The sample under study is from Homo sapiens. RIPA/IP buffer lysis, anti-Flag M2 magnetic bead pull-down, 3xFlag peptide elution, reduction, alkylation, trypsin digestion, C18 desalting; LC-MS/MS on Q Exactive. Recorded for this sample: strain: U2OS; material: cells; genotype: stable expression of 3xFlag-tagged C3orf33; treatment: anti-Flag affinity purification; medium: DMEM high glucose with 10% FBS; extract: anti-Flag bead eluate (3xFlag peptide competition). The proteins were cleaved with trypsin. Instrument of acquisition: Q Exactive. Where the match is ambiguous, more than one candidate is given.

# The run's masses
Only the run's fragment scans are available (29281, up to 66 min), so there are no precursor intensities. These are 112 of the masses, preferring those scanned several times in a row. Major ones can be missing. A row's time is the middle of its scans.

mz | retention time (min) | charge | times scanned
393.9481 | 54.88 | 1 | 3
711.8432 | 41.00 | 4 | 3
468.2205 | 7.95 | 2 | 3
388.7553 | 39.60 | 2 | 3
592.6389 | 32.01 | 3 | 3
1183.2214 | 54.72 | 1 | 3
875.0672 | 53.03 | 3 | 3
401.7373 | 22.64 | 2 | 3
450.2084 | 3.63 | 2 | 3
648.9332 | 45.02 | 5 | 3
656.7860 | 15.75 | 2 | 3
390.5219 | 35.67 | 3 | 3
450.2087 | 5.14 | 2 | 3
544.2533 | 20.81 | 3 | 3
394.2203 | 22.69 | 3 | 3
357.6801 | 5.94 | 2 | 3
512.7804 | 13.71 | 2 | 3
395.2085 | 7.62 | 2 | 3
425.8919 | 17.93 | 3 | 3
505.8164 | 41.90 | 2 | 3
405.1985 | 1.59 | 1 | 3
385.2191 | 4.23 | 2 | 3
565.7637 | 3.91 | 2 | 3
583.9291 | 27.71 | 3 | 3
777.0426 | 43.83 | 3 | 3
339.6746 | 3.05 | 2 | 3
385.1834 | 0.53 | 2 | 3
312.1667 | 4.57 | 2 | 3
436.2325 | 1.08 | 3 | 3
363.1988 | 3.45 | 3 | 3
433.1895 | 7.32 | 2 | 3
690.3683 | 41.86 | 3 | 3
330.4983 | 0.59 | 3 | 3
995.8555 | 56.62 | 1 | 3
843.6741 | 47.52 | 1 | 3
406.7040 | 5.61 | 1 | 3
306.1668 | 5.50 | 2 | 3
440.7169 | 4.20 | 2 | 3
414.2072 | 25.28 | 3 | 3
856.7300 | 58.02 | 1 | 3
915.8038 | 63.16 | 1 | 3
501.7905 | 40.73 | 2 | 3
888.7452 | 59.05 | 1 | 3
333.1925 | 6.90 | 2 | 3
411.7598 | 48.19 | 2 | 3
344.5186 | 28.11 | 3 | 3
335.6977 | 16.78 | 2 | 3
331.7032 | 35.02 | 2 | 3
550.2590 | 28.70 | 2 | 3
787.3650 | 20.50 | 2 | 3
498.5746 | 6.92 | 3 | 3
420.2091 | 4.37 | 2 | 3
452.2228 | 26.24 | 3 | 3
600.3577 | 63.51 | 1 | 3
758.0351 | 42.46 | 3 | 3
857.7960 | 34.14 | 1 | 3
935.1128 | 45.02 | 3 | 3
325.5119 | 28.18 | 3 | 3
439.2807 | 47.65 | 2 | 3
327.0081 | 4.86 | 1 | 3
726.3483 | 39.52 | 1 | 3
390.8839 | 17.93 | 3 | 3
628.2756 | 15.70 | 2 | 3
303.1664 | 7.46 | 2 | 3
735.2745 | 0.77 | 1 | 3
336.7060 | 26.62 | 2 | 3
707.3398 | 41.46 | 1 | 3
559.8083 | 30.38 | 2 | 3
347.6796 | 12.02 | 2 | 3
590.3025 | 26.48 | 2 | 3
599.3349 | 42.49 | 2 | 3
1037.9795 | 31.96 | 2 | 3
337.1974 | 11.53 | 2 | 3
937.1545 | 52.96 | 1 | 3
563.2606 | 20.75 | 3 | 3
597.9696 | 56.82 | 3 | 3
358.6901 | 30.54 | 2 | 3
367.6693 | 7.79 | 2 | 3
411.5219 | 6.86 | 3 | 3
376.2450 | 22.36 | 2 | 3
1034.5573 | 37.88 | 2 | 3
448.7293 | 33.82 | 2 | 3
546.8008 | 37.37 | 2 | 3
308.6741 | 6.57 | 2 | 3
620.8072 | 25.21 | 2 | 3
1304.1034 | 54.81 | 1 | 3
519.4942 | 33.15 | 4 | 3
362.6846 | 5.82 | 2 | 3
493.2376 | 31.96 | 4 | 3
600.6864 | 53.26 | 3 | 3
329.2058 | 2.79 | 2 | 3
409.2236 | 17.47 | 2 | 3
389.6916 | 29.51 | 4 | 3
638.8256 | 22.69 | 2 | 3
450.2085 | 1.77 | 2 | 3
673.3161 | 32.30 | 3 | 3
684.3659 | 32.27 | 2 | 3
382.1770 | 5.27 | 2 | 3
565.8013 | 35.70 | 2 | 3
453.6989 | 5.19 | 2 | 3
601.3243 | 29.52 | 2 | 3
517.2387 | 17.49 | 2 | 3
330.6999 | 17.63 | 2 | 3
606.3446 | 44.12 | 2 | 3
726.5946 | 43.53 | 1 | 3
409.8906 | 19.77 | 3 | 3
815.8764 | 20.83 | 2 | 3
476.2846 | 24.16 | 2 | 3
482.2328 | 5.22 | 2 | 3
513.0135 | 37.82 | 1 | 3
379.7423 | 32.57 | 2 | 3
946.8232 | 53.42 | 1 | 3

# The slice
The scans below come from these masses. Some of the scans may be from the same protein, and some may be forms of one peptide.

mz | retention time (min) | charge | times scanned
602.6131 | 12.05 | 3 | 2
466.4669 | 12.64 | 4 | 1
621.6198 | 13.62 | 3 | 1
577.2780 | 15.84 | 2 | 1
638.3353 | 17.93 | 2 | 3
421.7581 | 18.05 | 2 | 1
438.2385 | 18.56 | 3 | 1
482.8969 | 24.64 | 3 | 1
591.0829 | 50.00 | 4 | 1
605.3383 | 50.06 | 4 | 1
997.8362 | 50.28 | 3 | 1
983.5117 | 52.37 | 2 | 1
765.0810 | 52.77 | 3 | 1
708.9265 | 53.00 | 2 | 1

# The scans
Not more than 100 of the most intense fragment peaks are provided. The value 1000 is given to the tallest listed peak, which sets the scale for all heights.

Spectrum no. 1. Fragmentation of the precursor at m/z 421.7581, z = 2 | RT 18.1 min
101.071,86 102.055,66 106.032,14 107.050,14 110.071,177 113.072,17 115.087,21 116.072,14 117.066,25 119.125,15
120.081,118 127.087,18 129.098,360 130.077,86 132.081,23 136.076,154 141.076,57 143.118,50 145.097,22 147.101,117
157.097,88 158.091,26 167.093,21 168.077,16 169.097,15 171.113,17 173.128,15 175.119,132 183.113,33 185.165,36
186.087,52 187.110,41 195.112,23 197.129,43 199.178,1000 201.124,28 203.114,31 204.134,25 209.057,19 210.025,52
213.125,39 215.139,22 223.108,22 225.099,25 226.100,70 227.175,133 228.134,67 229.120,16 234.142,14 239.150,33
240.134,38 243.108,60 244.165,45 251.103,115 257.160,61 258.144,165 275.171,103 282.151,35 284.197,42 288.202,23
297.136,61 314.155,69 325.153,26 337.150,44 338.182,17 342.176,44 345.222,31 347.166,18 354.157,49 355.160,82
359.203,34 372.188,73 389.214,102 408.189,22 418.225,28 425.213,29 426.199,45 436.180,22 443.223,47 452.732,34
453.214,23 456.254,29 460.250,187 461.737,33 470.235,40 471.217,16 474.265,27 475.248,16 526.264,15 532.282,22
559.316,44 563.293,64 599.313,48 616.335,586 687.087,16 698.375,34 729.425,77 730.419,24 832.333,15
Peak identities: 199.178 -> a2, 616.335 -> y6, 460.250 -> y4, 258.144 -> y2-NH3, 227.175 -> b2, 275.171 -> y2, 389.214 -> y3, 157.097 -> int(GV), 101.071 -> Q immonium, 729.425 -> y7, 372.188 -> y3-NH3, 228.134 -> int(GVA), 257.160 -> y2-H2O, 243.108 -> int(NQ), 186.087 -> int(AN), 143.118 -> int(IG-CO), 599.313 -> y6-NH3, 443.223 -> y4-NH3, 559.316 -> y5, 342.176 -> int(GVAN), 284.197 -> b3, 158.091 -> int(AN-CO), 171.113 -> int(IG)
Interpretation: LIGVANQK
Probability: 0.99
Protein: HEAT repeat-containing protein 1 (HEATR1, Q9H583)

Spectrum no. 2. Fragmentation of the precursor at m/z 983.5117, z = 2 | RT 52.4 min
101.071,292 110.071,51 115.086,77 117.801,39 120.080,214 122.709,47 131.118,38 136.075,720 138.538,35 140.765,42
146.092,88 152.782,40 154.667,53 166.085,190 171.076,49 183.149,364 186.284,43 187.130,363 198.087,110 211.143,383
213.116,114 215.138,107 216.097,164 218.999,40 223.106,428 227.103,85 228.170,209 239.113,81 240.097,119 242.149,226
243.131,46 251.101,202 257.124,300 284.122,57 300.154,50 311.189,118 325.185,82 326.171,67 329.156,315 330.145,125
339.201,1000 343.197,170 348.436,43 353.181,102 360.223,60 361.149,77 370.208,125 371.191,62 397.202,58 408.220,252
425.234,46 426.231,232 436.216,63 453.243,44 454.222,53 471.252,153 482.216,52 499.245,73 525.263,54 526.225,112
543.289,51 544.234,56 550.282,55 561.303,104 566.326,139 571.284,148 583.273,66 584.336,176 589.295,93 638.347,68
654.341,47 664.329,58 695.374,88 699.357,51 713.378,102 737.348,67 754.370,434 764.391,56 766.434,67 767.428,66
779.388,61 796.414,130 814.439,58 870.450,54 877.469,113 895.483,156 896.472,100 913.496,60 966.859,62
Peak identities: 339.201 -> int(PLQ), 136.075 -> Y immonium, 754.370 -> y6, 101.071 -> Q immonium, 426.231 -> int(PLQS), 120.080 -> F immonium, 166.085 -> y1, 584.336 -> b5, 343.197 -> b3, 895.483 -> b8-H2O, 471.252 -> b4, 566.326 -> b5-H2O, 796.414 -> b7-H2O, 370.208 -> int(IQQ), 526.225 -> y4-H2O, 215.138 -> b2, 353.181 -> int(QLE-H2O), 713.378 -> b6, 896.472 -> b8-NH3, 589.295 -> int(PLQSY), 695.374 -> b6-H2O, 325.185 -> b3-H2O, 499.245 -> int(QQLE), 326.171 -> b3-NH3, 737.348 -> y6-NH3, 371.191 -> int(QLE), 913.496 -> b8, 814.439 -> b7, 284.122 -> int(GEP), 544.234 -> y4, 454.222 -> b4-NH3, 300.154 -> int(LGE), 453.243 -> b4-H2O
Interpretation: TIQQLETVLGEPLQSYF
Probability: 0.99
Protein: HEAT repeat-containing protein 1 (HEATR1, Q9H583)

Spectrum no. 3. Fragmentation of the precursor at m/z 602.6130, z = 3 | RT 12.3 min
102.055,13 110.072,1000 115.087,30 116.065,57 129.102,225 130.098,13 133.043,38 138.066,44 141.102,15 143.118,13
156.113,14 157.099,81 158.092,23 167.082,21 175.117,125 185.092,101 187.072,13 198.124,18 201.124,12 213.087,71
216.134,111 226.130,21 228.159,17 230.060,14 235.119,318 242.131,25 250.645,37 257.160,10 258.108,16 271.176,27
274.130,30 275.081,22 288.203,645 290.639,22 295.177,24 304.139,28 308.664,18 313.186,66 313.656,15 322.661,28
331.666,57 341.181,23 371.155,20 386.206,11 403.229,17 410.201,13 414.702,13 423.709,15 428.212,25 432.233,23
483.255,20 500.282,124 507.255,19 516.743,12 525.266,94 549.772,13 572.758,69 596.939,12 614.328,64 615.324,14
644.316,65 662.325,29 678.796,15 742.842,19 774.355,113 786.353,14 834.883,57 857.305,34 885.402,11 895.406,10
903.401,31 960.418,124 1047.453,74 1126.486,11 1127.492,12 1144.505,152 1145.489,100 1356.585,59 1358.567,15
Peak identities: 110.072 -> H immonium, 288.203 -> y2, 235.119 -> b2, 1144.505 -> y10, 175.117 -> y1, 960.418 -> y8, 500.282 -> y4, 774.355 -> y6, 216.134 -> int(SK), 185.092 -> int(PS), 525.266 -> int(PSKPD), 157.099 -> int(PS-CO), 1047.453 -> y9, 213.087 -> int(PD), 572.758 -> y10++, 313.186 -> int(PSK), 644.316 -> b6-H2O, 614.328 -> y5, 1356.585 -> y12, 331.666 -> b6++, 834.883 -> y15++, 133.043 -> C(cam) immonium, 250.645 -> y4++, 903.401 -> y7, 662.325 -> b6, 304.139 -> b3-H2O, 322.661 -> b6-H2O++, 271.176 -> y2-NH3, 428.212 -> int(SKPD), 242.131 -> y4-NH3++, 295.177 -> int(PSK-H2O), 341.181 -> int(KPD), 158.092 -> y1-NH3, 432.233 -> b4-H2O, 275.081 -> int(C[+57.0215]N), 167.082 -> int(PS-H2O), 371.155 -> int(PSGE), 483.255 -> y4-NH3, 742.842 -> y13++, 198.124 -> int(SK-H2O), 403.229 -> y3, 678.796 -> y12++, 423.709 -> b8++, 786.353 -> y14++, 102.055 -> E immonium, 414.702 -> b8-H2O++, 187.072 -> int(GE), 1127.492 -> y10-H2O M+1, 516.743 -> b10++, 596.939 -> parent-NH3+++, 386.206 -> y3-NH3, 1126.486 -> y10-H2O
Interpretation: HPSKPDPSGEC[+57.0215]NPDLR
Probability: 0.99
Protein: Histone-binding protein RBBP4 (RBBP4, Q09028)

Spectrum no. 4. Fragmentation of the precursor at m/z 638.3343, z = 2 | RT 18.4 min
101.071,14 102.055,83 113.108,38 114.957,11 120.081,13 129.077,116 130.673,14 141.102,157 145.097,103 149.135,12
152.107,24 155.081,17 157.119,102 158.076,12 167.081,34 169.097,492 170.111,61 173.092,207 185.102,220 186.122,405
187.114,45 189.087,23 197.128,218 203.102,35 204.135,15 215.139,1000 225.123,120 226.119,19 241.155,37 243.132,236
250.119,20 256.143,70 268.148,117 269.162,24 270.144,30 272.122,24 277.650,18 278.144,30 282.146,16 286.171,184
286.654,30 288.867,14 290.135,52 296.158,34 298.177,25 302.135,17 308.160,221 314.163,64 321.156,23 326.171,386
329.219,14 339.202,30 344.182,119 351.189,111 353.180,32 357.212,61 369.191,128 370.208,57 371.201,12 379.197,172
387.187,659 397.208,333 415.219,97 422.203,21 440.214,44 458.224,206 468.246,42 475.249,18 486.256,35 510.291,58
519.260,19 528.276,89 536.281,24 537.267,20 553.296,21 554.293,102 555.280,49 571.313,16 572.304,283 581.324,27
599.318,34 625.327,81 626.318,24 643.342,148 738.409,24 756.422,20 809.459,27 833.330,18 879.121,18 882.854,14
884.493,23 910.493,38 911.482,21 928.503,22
Peak identities: none
Interpretation: unassigned

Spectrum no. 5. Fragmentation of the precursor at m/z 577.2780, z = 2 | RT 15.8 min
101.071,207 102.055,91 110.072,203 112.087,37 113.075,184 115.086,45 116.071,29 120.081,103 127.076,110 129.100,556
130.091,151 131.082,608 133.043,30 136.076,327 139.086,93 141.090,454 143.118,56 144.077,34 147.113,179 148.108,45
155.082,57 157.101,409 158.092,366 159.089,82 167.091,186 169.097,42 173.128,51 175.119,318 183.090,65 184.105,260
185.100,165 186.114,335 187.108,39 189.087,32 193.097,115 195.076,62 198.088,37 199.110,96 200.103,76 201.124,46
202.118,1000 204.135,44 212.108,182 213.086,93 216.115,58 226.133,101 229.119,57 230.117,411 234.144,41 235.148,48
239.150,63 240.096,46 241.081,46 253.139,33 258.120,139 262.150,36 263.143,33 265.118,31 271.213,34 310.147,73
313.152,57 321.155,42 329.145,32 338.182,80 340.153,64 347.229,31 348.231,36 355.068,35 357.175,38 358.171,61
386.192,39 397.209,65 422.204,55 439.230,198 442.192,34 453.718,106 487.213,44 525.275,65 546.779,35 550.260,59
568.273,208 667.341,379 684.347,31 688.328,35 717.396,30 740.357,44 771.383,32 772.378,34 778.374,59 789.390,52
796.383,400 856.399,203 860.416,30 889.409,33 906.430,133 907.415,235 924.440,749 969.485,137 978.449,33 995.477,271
Peak identities: 202.118 -> a2, 924.440 -> y7, 131.082 -> a1, 796.383 -> y6, 667.341 -> y5, 158.092 -> y1-NH3, 136.076 -> Y immonium, 175.119 -> y1, 995.477 -> y8, 907.415 -> y7-NH3, 568.273 -> y4, 101.071 -> Q immonium, 439.230 -> y3, 906.430 -> y7-H2O, 453.718 -> y7-H2O++, 102.055 -> E immonium, 338.182 -> y2, 200.103 -> int(AQ), 358.171 -> b3, 550.260 -> y4-H2O, 778.374 -> y6-H2O, 229.119 -> int(EV), 422.204 -> y3-NH3, 201.124 -> int(EV-CO), 487.213 -> b4, 321.155 -> y2-NH3, 357.175 -> int(QEV), 112.087 -> R-NH3 immonium, 978.449 -> y8-NH3, 329.145 -> int(AQE), 265.118 -> int(TY)
Interpretation: [+57.0215]-TAQEVETYR
Probability: 0.85
Protein: Probable ATP-dependent RNA helicase DDX5 (DDX5, P17844)

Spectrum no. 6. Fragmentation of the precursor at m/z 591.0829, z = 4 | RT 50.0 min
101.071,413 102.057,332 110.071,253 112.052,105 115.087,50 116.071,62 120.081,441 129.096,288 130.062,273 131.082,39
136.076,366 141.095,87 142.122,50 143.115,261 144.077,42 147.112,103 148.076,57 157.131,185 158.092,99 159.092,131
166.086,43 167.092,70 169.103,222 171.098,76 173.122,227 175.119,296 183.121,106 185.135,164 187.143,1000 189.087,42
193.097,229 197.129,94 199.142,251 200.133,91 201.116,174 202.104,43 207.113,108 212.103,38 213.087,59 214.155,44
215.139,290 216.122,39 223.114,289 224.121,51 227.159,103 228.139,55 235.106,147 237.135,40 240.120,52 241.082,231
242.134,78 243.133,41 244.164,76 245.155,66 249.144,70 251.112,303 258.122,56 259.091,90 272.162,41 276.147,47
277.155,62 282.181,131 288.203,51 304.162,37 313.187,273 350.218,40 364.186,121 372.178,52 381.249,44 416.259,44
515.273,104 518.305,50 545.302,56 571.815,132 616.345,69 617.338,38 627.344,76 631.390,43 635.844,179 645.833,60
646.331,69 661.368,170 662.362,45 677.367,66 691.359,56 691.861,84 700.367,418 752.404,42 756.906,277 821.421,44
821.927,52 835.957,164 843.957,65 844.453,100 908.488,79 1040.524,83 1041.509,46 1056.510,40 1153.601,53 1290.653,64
Peak identities: 187.143 -> a2, 120.081 -> F immonium, 101.071 -> Q immonium, 136.076 -> Y immonium, 175.119 -> y1, 215.139 -> b2, 110.071 -> H immonium, 661.368 -> y5, 835.957 -> y14++, 282.181 -> int(LPA), 364.186 -> int(LSY), 158.092 -> y1-NH3, 197.129 -> b2-H2O, 1040.524 -> y8, 908.488 -> y7-H2O, 646.331 -> y10++ M+1, 1290.653 -> y10, 645.833 -> y10++, 1153.601 -> y9, 518.305 -> int(PAIVH), 381.249 -> int(PAIV), 631.390 -> int(PAIVHI), 350.218 -> int(IVH), 304.162 -> y2
Interpretation: TLSYLLPAIVHINHQPFLER
Probability: 0.90
Protein: Probable ATP-dependent RNA helicase DDX5 (DDX5, P17844)

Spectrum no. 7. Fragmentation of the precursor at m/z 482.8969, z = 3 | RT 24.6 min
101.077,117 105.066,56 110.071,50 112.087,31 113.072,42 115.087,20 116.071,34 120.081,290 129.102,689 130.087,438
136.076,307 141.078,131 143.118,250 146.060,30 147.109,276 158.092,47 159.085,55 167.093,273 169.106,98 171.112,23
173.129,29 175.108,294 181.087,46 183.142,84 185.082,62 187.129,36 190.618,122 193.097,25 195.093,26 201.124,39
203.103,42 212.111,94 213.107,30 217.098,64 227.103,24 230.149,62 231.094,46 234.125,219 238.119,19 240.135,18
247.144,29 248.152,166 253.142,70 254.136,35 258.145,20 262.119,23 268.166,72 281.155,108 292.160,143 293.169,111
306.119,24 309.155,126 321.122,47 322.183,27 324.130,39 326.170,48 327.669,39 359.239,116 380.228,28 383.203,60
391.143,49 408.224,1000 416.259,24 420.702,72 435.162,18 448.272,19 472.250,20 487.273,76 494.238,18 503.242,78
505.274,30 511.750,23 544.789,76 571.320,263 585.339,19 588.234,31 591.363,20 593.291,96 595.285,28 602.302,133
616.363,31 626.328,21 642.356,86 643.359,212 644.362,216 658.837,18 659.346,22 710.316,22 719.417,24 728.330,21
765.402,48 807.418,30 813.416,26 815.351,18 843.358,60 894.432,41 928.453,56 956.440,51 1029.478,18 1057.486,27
Peak identities: 136.076 -> Y immonium, 120.081 -> F immonium, 571.320 -> y5, 234.125 -> a2, 359.239 -> y3, 593.291 -> y9++, 503.242 -> y8-NH3++, 383.203 -> y6++, 110.071 -> H immonium, 765.402 -> y6, 158.092 -> y1-NH3, 894.432 -> y7, 112.087 -> R-NH3 immonium, 262.119 -> b2, 511.750 -> y8++
Interpretation: NFYQEH[+57.0215]PDLAR
Probability: 0.75
Protein: Probable ATP-dependent RNA helicase DDX5 (DDX5, P17844), if the peptide is right

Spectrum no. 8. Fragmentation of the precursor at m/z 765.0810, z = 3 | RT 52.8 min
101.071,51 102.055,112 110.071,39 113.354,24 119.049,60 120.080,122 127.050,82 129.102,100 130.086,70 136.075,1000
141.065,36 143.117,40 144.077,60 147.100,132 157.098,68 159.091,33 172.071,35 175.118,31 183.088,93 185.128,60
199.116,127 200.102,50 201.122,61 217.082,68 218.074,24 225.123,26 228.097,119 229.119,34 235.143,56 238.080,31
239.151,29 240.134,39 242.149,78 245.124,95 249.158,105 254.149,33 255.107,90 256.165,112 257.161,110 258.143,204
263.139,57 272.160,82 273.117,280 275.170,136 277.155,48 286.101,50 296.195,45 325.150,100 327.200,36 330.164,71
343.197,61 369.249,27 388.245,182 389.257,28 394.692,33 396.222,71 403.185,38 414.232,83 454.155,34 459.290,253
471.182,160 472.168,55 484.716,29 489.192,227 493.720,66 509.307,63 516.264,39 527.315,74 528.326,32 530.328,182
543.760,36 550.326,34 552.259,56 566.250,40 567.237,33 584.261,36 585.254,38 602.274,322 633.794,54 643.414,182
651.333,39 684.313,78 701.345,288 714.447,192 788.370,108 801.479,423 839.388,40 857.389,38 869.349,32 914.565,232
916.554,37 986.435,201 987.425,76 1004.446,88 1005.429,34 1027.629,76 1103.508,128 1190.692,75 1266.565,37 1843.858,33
Peak identities: 136.075 -> Y immonium, 801.479 -> y8, 602.274 -> b5, 701.345 -> b6, 273.117 -> b2, 459.290 -> y4, 914.565 -> y9, 489.192 -> b4, 258.143 -> y2-NH3, 986.435 -> b9-H2O, 714.447 -> y7, 643.414 -> y6, 530.328 -> y5, 471.182 -> b4-H2O, 275.170 -> y2, 1103.508 -> b10, 102.055 -> E immonium, 256.165 -> int(ALA), 257.161 -> y2-H2O, 788.370 -> b7, 249.158 -> int(YL-CO), 129.102 -> y1-H2O, 245.124 -> a2, 255.107 -> b2-H2O, 1004.446 -> b9, 272.160 -> int(LSA), 684.313 -> b6-NH3, 242.149 -> int(LQ), 987.425 -> b9-NH3, 330.164 -> int(SEL), 130.086 -> y1-NH3, 217.082 -> int(SE), 201.122 -> int(LS), 343.197 -> int(SALA), 185.128 -> int(AL), 144.077 -> a1, 263.139 -> int(VY), 235.143 -> int(VY-CO), 472.168 -> b4-NH3, 101.071 -> Q immonium, 277.155 -> int(YL), 857.389 -> b8-H2O, 585.254 -> b5-NH3, 1266.565 -> b11, 584.261 -> b5-H2O, 327.200 -> int(ALAA), 172.071 -> b1, 229.119 -> int(EV), 254.149 -> int(LSA-H2O), 369.249 -> int(LAAL)
Interpretation: [+57.0215]-NTSELVSSEVYLLSALAALQK
Probability: 0.80
Protein: HEAT repeat-containing protein 1 (HEATR1, Q9H583), if the peptide is right

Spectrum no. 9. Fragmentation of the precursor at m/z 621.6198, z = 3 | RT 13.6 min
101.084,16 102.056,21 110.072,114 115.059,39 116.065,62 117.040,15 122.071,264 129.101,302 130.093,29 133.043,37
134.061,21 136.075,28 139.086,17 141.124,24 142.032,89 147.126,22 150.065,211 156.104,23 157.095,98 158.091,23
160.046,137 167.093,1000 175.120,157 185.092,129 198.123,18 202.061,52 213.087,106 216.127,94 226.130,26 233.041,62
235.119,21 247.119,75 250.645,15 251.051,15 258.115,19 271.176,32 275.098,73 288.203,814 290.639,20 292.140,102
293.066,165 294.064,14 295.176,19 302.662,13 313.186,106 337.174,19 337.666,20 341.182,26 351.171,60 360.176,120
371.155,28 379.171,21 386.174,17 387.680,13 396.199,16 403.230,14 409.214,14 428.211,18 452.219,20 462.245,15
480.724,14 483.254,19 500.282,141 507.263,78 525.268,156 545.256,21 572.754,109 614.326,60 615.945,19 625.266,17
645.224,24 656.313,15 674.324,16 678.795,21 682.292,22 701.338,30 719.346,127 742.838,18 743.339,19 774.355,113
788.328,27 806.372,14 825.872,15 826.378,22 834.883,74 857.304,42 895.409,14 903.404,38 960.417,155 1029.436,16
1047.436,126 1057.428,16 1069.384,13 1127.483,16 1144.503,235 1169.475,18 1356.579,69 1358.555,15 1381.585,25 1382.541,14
Against scan 3, this peptide measures about 57.02 Da heavier. Recurring here: that scan's y7, y8, y10, y10++, y12, y12++, y13++ and y15++. Moved by the same mass, divided by the ion's charge: that scan's b2 to 292.140, b6 to 719.346, b6++ to 360.176, b8++ to 452.219, b10++ to 545.256.
Peak identities: 167.093 -> a1, 288.203 -> y2, 1144.503 -> y10, 175.120 -> y1, 525.268 -> int(PSKPD), 960.417 -> y8, 500.282 -> y4, 185.092 -> int(PS), 719.346 -> b6, 360.176 -> b6++, 110.072 -> H immonium, 774.355 -> y6, 572.754 -> y10++, 313.186 -> int(PSK), 213.087 -> int(PD), 292.140 -> b2, 157.095 -> int(PS-CO), 507.263 -> b4, 834.883 -> y15++, 1356.579 -> y12, 614.326 -> y5, 903.404 -> y7, 133.043 -> C(cam) immonium, 271.176 -> y2-NH3, 701.338 -> b6-H2O, 371.155 -> int(PSGE), 788.328 -> b14++, 341.182 -> int(KPD), 158.091 -> y1-NH3, 682.292 -> b12++, 826.378 -> y15-NH3++, 102.056 -> E immonium, 379.171 -> b3, 545.256 -> b10++, 678.795 -> y12++, 452.219 -> b8++, 483.254 -> y4-NH3, 295.176 -> int(PSK-H2O), 615.945 -> parent-NH3+++, 743.339 -> y13++ M+1, 742.838 -> y13++, 428.211 -> int(SKPD), 625.266 -> b11++, 1127.483 -> y10-NH3, 1029.436 -> y9-H2O, 825.872 -> y15-H2O++, 250.645 -> y4++, 480.724 -> b9++, 403.230 -> y3, 387.680 -> y6++, 302.662 -> b5++
Interpretation: H[+57.0215]PSKPDPSGEC[+57.0215]NPDLR
Probability: 0.50
Alternatives: [+57.0215]-HPSKPDPSGEC[+57.0215]NPDLR 0.35
Localization is not certain.
Protein: Histone-binding protein RBBP4 (RBBP4, Q09028)

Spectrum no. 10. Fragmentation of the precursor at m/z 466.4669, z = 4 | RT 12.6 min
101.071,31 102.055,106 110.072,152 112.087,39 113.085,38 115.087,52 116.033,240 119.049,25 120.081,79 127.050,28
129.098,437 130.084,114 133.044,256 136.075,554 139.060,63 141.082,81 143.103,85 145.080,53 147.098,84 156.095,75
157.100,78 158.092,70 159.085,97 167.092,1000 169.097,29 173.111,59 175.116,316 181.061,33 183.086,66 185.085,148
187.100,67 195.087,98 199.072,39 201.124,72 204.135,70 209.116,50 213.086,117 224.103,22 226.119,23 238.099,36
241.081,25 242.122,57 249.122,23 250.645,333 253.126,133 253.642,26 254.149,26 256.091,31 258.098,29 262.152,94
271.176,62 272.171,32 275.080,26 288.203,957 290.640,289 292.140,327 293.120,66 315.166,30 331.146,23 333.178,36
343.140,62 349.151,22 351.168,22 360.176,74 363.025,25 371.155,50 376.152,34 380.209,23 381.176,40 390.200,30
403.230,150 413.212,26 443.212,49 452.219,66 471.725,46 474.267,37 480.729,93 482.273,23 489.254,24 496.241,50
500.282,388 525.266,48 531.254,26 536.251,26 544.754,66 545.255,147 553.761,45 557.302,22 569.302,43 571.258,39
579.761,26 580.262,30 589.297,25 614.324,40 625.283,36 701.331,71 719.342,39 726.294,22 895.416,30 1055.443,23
Peak identities: 167.092 -> a1, 288.203 -> y2, 500.282 -> y4, 250.645 -> y4++, 292.140 -> b2, 175.116 -> y1, 133.044 -> C(cam) immonium, 110.072 -> H immonium, 403.230 -> y3, 545.255 -> b10++, 213.086 -> int(PD), 102.055 -> E immonium, 480.729 -> b9++, 360.176 -> b6++, 701.331 -> b6-H2O, 158.092 -> y1-NH3, 452.219 -> b8++, 271.176 -> y2-NH3, 371.155 -> int(PSGE), 443.212 -> b8-H2O++, 525.266 -> int(PSKPD), 471.725 -> b9-H2O++, 614.324 -> y5, 719.342 -> b6, 112.087 -> R-NH3 immonium, 275.080 -> int(C[+57.0215]N), 536.251 -> b10-H2O++, 489.254 -> b4-H2O, 482.273 -> y4-H2O, 351.168 -> b6-H2O++
Interpretation: H[+57.0215]PSKPDPSGEC[+57.0215]NPDLR
Probability: 0.45
Alternatives: [+57.0215]-HPSKPDPSGEC[+57.0215]NPDLR 0.40
Localization is not certain.
Protein: Histone-binding protein RBBP4 (RBBP4, Q09028)

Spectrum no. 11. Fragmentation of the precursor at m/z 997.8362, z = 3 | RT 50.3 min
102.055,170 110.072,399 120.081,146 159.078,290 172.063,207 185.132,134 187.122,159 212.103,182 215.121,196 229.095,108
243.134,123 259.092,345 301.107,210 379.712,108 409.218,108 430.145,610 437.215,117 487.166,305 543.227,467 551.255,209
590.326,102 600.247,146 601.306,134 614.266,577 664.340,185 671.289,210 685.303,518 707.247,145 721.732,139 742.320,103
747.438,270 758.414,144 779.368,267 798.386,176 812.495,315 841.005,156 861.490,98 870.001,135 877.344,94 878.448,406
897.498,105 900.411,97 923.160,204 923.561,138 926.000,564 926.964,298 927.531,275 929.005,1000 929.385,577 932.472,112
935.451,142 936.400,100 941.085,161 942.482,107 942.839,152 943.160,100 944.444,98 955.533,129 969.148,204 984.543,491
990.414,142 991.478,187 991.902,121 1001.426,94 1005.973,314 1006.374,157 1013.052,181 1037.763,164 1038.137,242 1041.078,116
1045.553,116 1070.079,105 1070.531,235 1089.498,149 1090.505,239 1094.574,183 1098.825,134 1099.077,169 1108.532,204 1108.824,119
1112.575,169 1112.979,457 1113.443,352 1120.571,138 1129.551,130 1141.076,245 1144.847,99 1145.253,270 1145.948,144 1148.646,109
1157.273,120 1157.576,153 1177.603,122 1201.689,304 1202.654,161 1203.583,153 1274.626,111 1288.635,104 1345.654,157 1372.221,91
Peak identities: none
Interpretation: no peptide assigned

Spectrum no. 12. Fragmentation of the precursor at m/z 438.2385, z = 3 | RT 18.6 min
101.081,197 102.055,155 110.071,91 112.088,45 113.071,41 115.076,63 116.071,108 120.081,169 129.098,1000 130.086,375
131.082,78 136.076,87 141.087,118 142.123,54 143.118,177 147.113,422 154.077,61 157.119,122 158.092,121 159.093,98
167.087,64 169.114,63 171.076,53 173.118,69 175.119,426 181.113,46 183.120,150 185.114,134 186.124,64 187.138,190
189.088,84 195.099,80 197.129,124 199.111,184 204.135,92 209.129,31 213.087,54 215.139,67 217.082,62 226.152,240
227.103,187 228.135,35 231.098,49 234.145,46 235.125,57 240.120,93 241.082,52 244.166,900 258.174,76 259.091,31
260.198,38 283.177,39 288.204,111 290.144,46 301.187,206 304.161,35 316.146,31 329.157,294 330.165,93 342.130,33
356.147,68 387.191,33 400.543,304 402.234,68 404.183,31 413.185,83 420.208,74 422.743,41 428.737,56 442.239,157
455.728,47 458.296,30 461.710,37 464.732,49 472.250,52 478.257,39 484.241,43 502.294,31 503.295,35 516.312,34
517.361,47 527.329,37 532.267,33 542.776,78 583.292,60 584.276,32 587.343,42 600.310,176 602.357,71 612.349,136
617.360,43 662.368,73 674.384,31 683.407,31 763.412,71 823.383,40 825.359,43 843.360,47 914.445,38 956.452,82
Peak identities: 244.166 -> y2, 147.113 -> y1, 130.086 -> y1-NH3, 400.543 -> y10+++, 600.310 -> y10++, 102.055 -> E immonium, 956.452 -> b8, 542.776 -> y9-H2O++, 356.147 -> int(PEE), 484.241 -> int(PEEK), 587.343 -> y5, 422.743 -> y7++, 478.257 -> y8-H2O++, 458.296 -> y4
Interpretation: LPEEKEETIPK
Probability: 0.85
Protein: HEAT repeat-containing protein 1 (HEATR1, Q9H583)

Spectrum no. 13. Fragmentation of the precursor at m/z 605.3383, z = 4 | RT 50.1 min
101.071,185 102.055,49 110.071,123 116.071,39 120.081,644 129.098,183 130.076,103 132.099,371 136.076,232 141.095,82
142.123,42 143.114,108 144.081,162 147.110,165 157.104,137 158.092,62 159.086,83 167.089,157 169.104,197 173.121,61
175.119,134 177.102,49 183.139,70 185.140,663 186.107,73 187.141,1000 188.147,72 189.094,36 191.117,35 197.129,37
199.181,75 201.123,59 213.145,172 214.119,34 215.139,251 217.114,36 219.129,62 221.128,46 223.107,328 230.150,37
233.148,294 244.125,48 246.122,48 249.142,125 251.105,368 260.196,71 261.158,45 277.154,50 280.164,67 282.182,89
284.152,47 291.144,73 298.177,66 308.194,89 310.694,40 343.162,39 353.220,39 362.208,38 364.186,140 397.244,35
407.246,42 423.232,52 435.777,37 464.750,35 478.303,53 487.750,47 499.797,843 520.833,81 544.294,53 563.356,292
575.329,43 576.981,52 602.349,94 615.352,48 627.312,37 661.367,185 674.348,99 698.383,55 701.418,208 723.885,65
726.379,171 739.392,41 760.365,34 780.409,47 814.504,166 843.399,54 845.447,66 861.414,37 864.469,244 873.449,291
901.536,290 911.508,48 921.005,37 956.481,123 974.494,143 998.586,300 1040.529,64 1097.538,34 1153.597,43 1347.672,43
Against scan 6, the neutral mass is about 57.02 Da heavier. Shared peaks include scan 6's b2, y1, y5, y8 and y9. Shifted by that mass, divided by the ion's charge: that scan's y10 to 1347.672, y10++ to 674.348, y14++ to 864.469.
Peak identities: 187.141 -> a2, 120.081 -> F immonium, 215.139 -> b2, 864.469 -> y14++, 136.076 -> Y immonium, 101.071 -> Q immonium, 661.367 -> y5, 364.186 -> int(LSY), 175.119 -> y1, 110.071 -> H immonium, 674.348 -> y10++, 282.182 -> int(LPA), 723.885 -> y11++, 1040.529 -> y8, 158.092 -> y1-NH3, 544.294 -> y13+++, 102.055 -> E immonium, 1153.597 -> y9, 1347.672 -> y10, 575.329 -> int(PAIVH[+57.0215]), 921.005 -> y15++, 197.129 -> b2-H2O
Interpretation: TLSYLLPAIVH[+57.0215]INHQPFLER
Probability: 0.70
Protein: Probable ATP-dependent RNA helicase DDX5 (DDX5, P17844), if the peptide is right

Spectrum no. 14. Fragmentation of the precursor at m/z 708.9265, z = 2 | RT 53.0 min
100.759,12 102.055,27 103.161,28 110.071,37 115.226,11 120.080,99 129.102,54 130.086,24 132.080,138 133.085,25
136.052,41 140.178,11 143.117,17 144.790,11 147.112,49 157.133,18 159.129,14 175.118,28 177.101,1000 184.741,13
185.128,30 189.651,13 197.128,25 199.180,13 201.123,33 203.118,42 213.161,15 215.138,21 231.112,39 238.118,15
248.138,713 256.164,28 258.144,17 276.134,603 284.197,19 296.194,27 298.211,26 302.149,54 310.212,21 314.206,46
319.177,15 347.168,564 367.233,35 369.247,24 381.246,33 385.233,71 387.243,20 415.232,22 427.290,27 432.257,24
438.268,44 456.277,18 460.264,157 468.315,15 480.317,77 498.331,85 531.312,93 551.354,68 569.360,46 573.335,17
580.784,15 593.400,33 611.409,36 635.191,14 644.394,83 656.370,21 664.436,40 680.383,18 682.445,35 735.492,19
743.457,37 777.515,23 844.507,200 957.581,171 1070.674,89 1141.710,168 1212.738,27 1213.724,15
Peak identities: 177.101 -> a1, 248.138 -> a2, 276.134 -> b2, 347.168 -> b3, 844.507 -> y8, 957.581 -> b9, 1141.710 -> b11, 460.264 -> b4, 120.080 -> F immonium, 531.312 -> y5, 1070.674 -> b10, 644.394 -> y6, 129.102 -> y1-H2O, 147.112 -> y1, 314.206 -> int(ITV), 743.457 -> y7, 201.123 -> int(TV), 185.128 -> int(AL), 256.164 -> int(AAL), 427.290 -> int(LITV), 296.194 -> int(ITV-H2O), 1212.738 -> y12, 102.055 -> E immonium, 298.211 -> int(ALI), 197.128 -> int(IT-H2O), 432.257 -> a4, 369.247 -> int(AALI), 130.086 -> y1-NH3, 656.370 -> b6-H2O, 215.138 -> int(IT), 284.197 -> int(VLA), 157.133 -> int(AL-CO), 258.144 -> y2-H2O, 573.335 -> b5, 319.177 -> a3, 213.161 -> int(VL)
Interpretation: [+57.0215]-FAALITVLALAEK
Probability: 0.85
Protein: HEAT repeat-containing protein 1 (HEATR1, Q9H583)

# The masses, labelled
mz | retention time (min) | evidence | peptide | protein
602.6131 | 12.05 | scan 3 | HPSKPDPSGEC[+57.0215]NPDLR | RBBP4
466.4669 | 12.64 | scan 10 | H[+57.0215]PSKPDPSGEC[+57.0215]NPDLR (site uncertain) | RBBP4
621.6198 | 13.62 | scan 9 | H[+57.0215]PSKPDPSGEC[+57.0215]NPDLR (site uncertain) | RBBP4
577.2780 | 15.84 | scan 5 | [+57.0215]-TAQEVETYR | DDX5
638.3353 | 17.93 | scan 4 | unknown | -
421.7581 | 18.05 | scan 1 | LIGVANQK | HEATR1
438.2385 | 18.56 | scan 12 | LPEEKEETIPK | HEATR1
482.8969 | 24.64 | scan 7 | NFYQEH[+57.0215]PDLAR (uncertain) | DDX5, if the peptide is right
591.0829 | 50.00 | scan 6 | TLSYLLPAIVHINHQPFLER | DDX5
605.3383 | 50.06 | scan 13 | TLSYLLPAIVH[+57.0215]INHQPFLER (uncertain) | DDX5, if the peptide is right
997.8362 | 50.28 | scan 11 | unknown | -
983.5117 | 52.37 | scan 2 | TIQQLETVLGEPLQSYF | HEATR1
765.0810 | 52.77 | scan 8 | [+57.0215]-NTSELVSSEVYLLSALAALQK (uncertain) | HEATR1, if the peptide is right
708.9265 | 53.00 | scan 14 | [+57.0215]-FAALITVLALAEK | HEATR1

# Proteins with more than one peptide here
- Scans 1, 2, 12 and 14: 4 peptides of HEAT repeat-containing protein 1 (HEATR1, Q9H583). These scans cover residues 656-663, 1473-1483, 2082-2094 and 2128-2144 of its 2144 residues. Scan 8 may belong here too.
- Scans 5 and 6: 2 peptides of Probable ATP-dependent RNA helicase DDX5 (DDX5, P17844). These scans cover residues 69-77 and 145-164 of its 614 residues. Scans 7 and 13 may belong here too.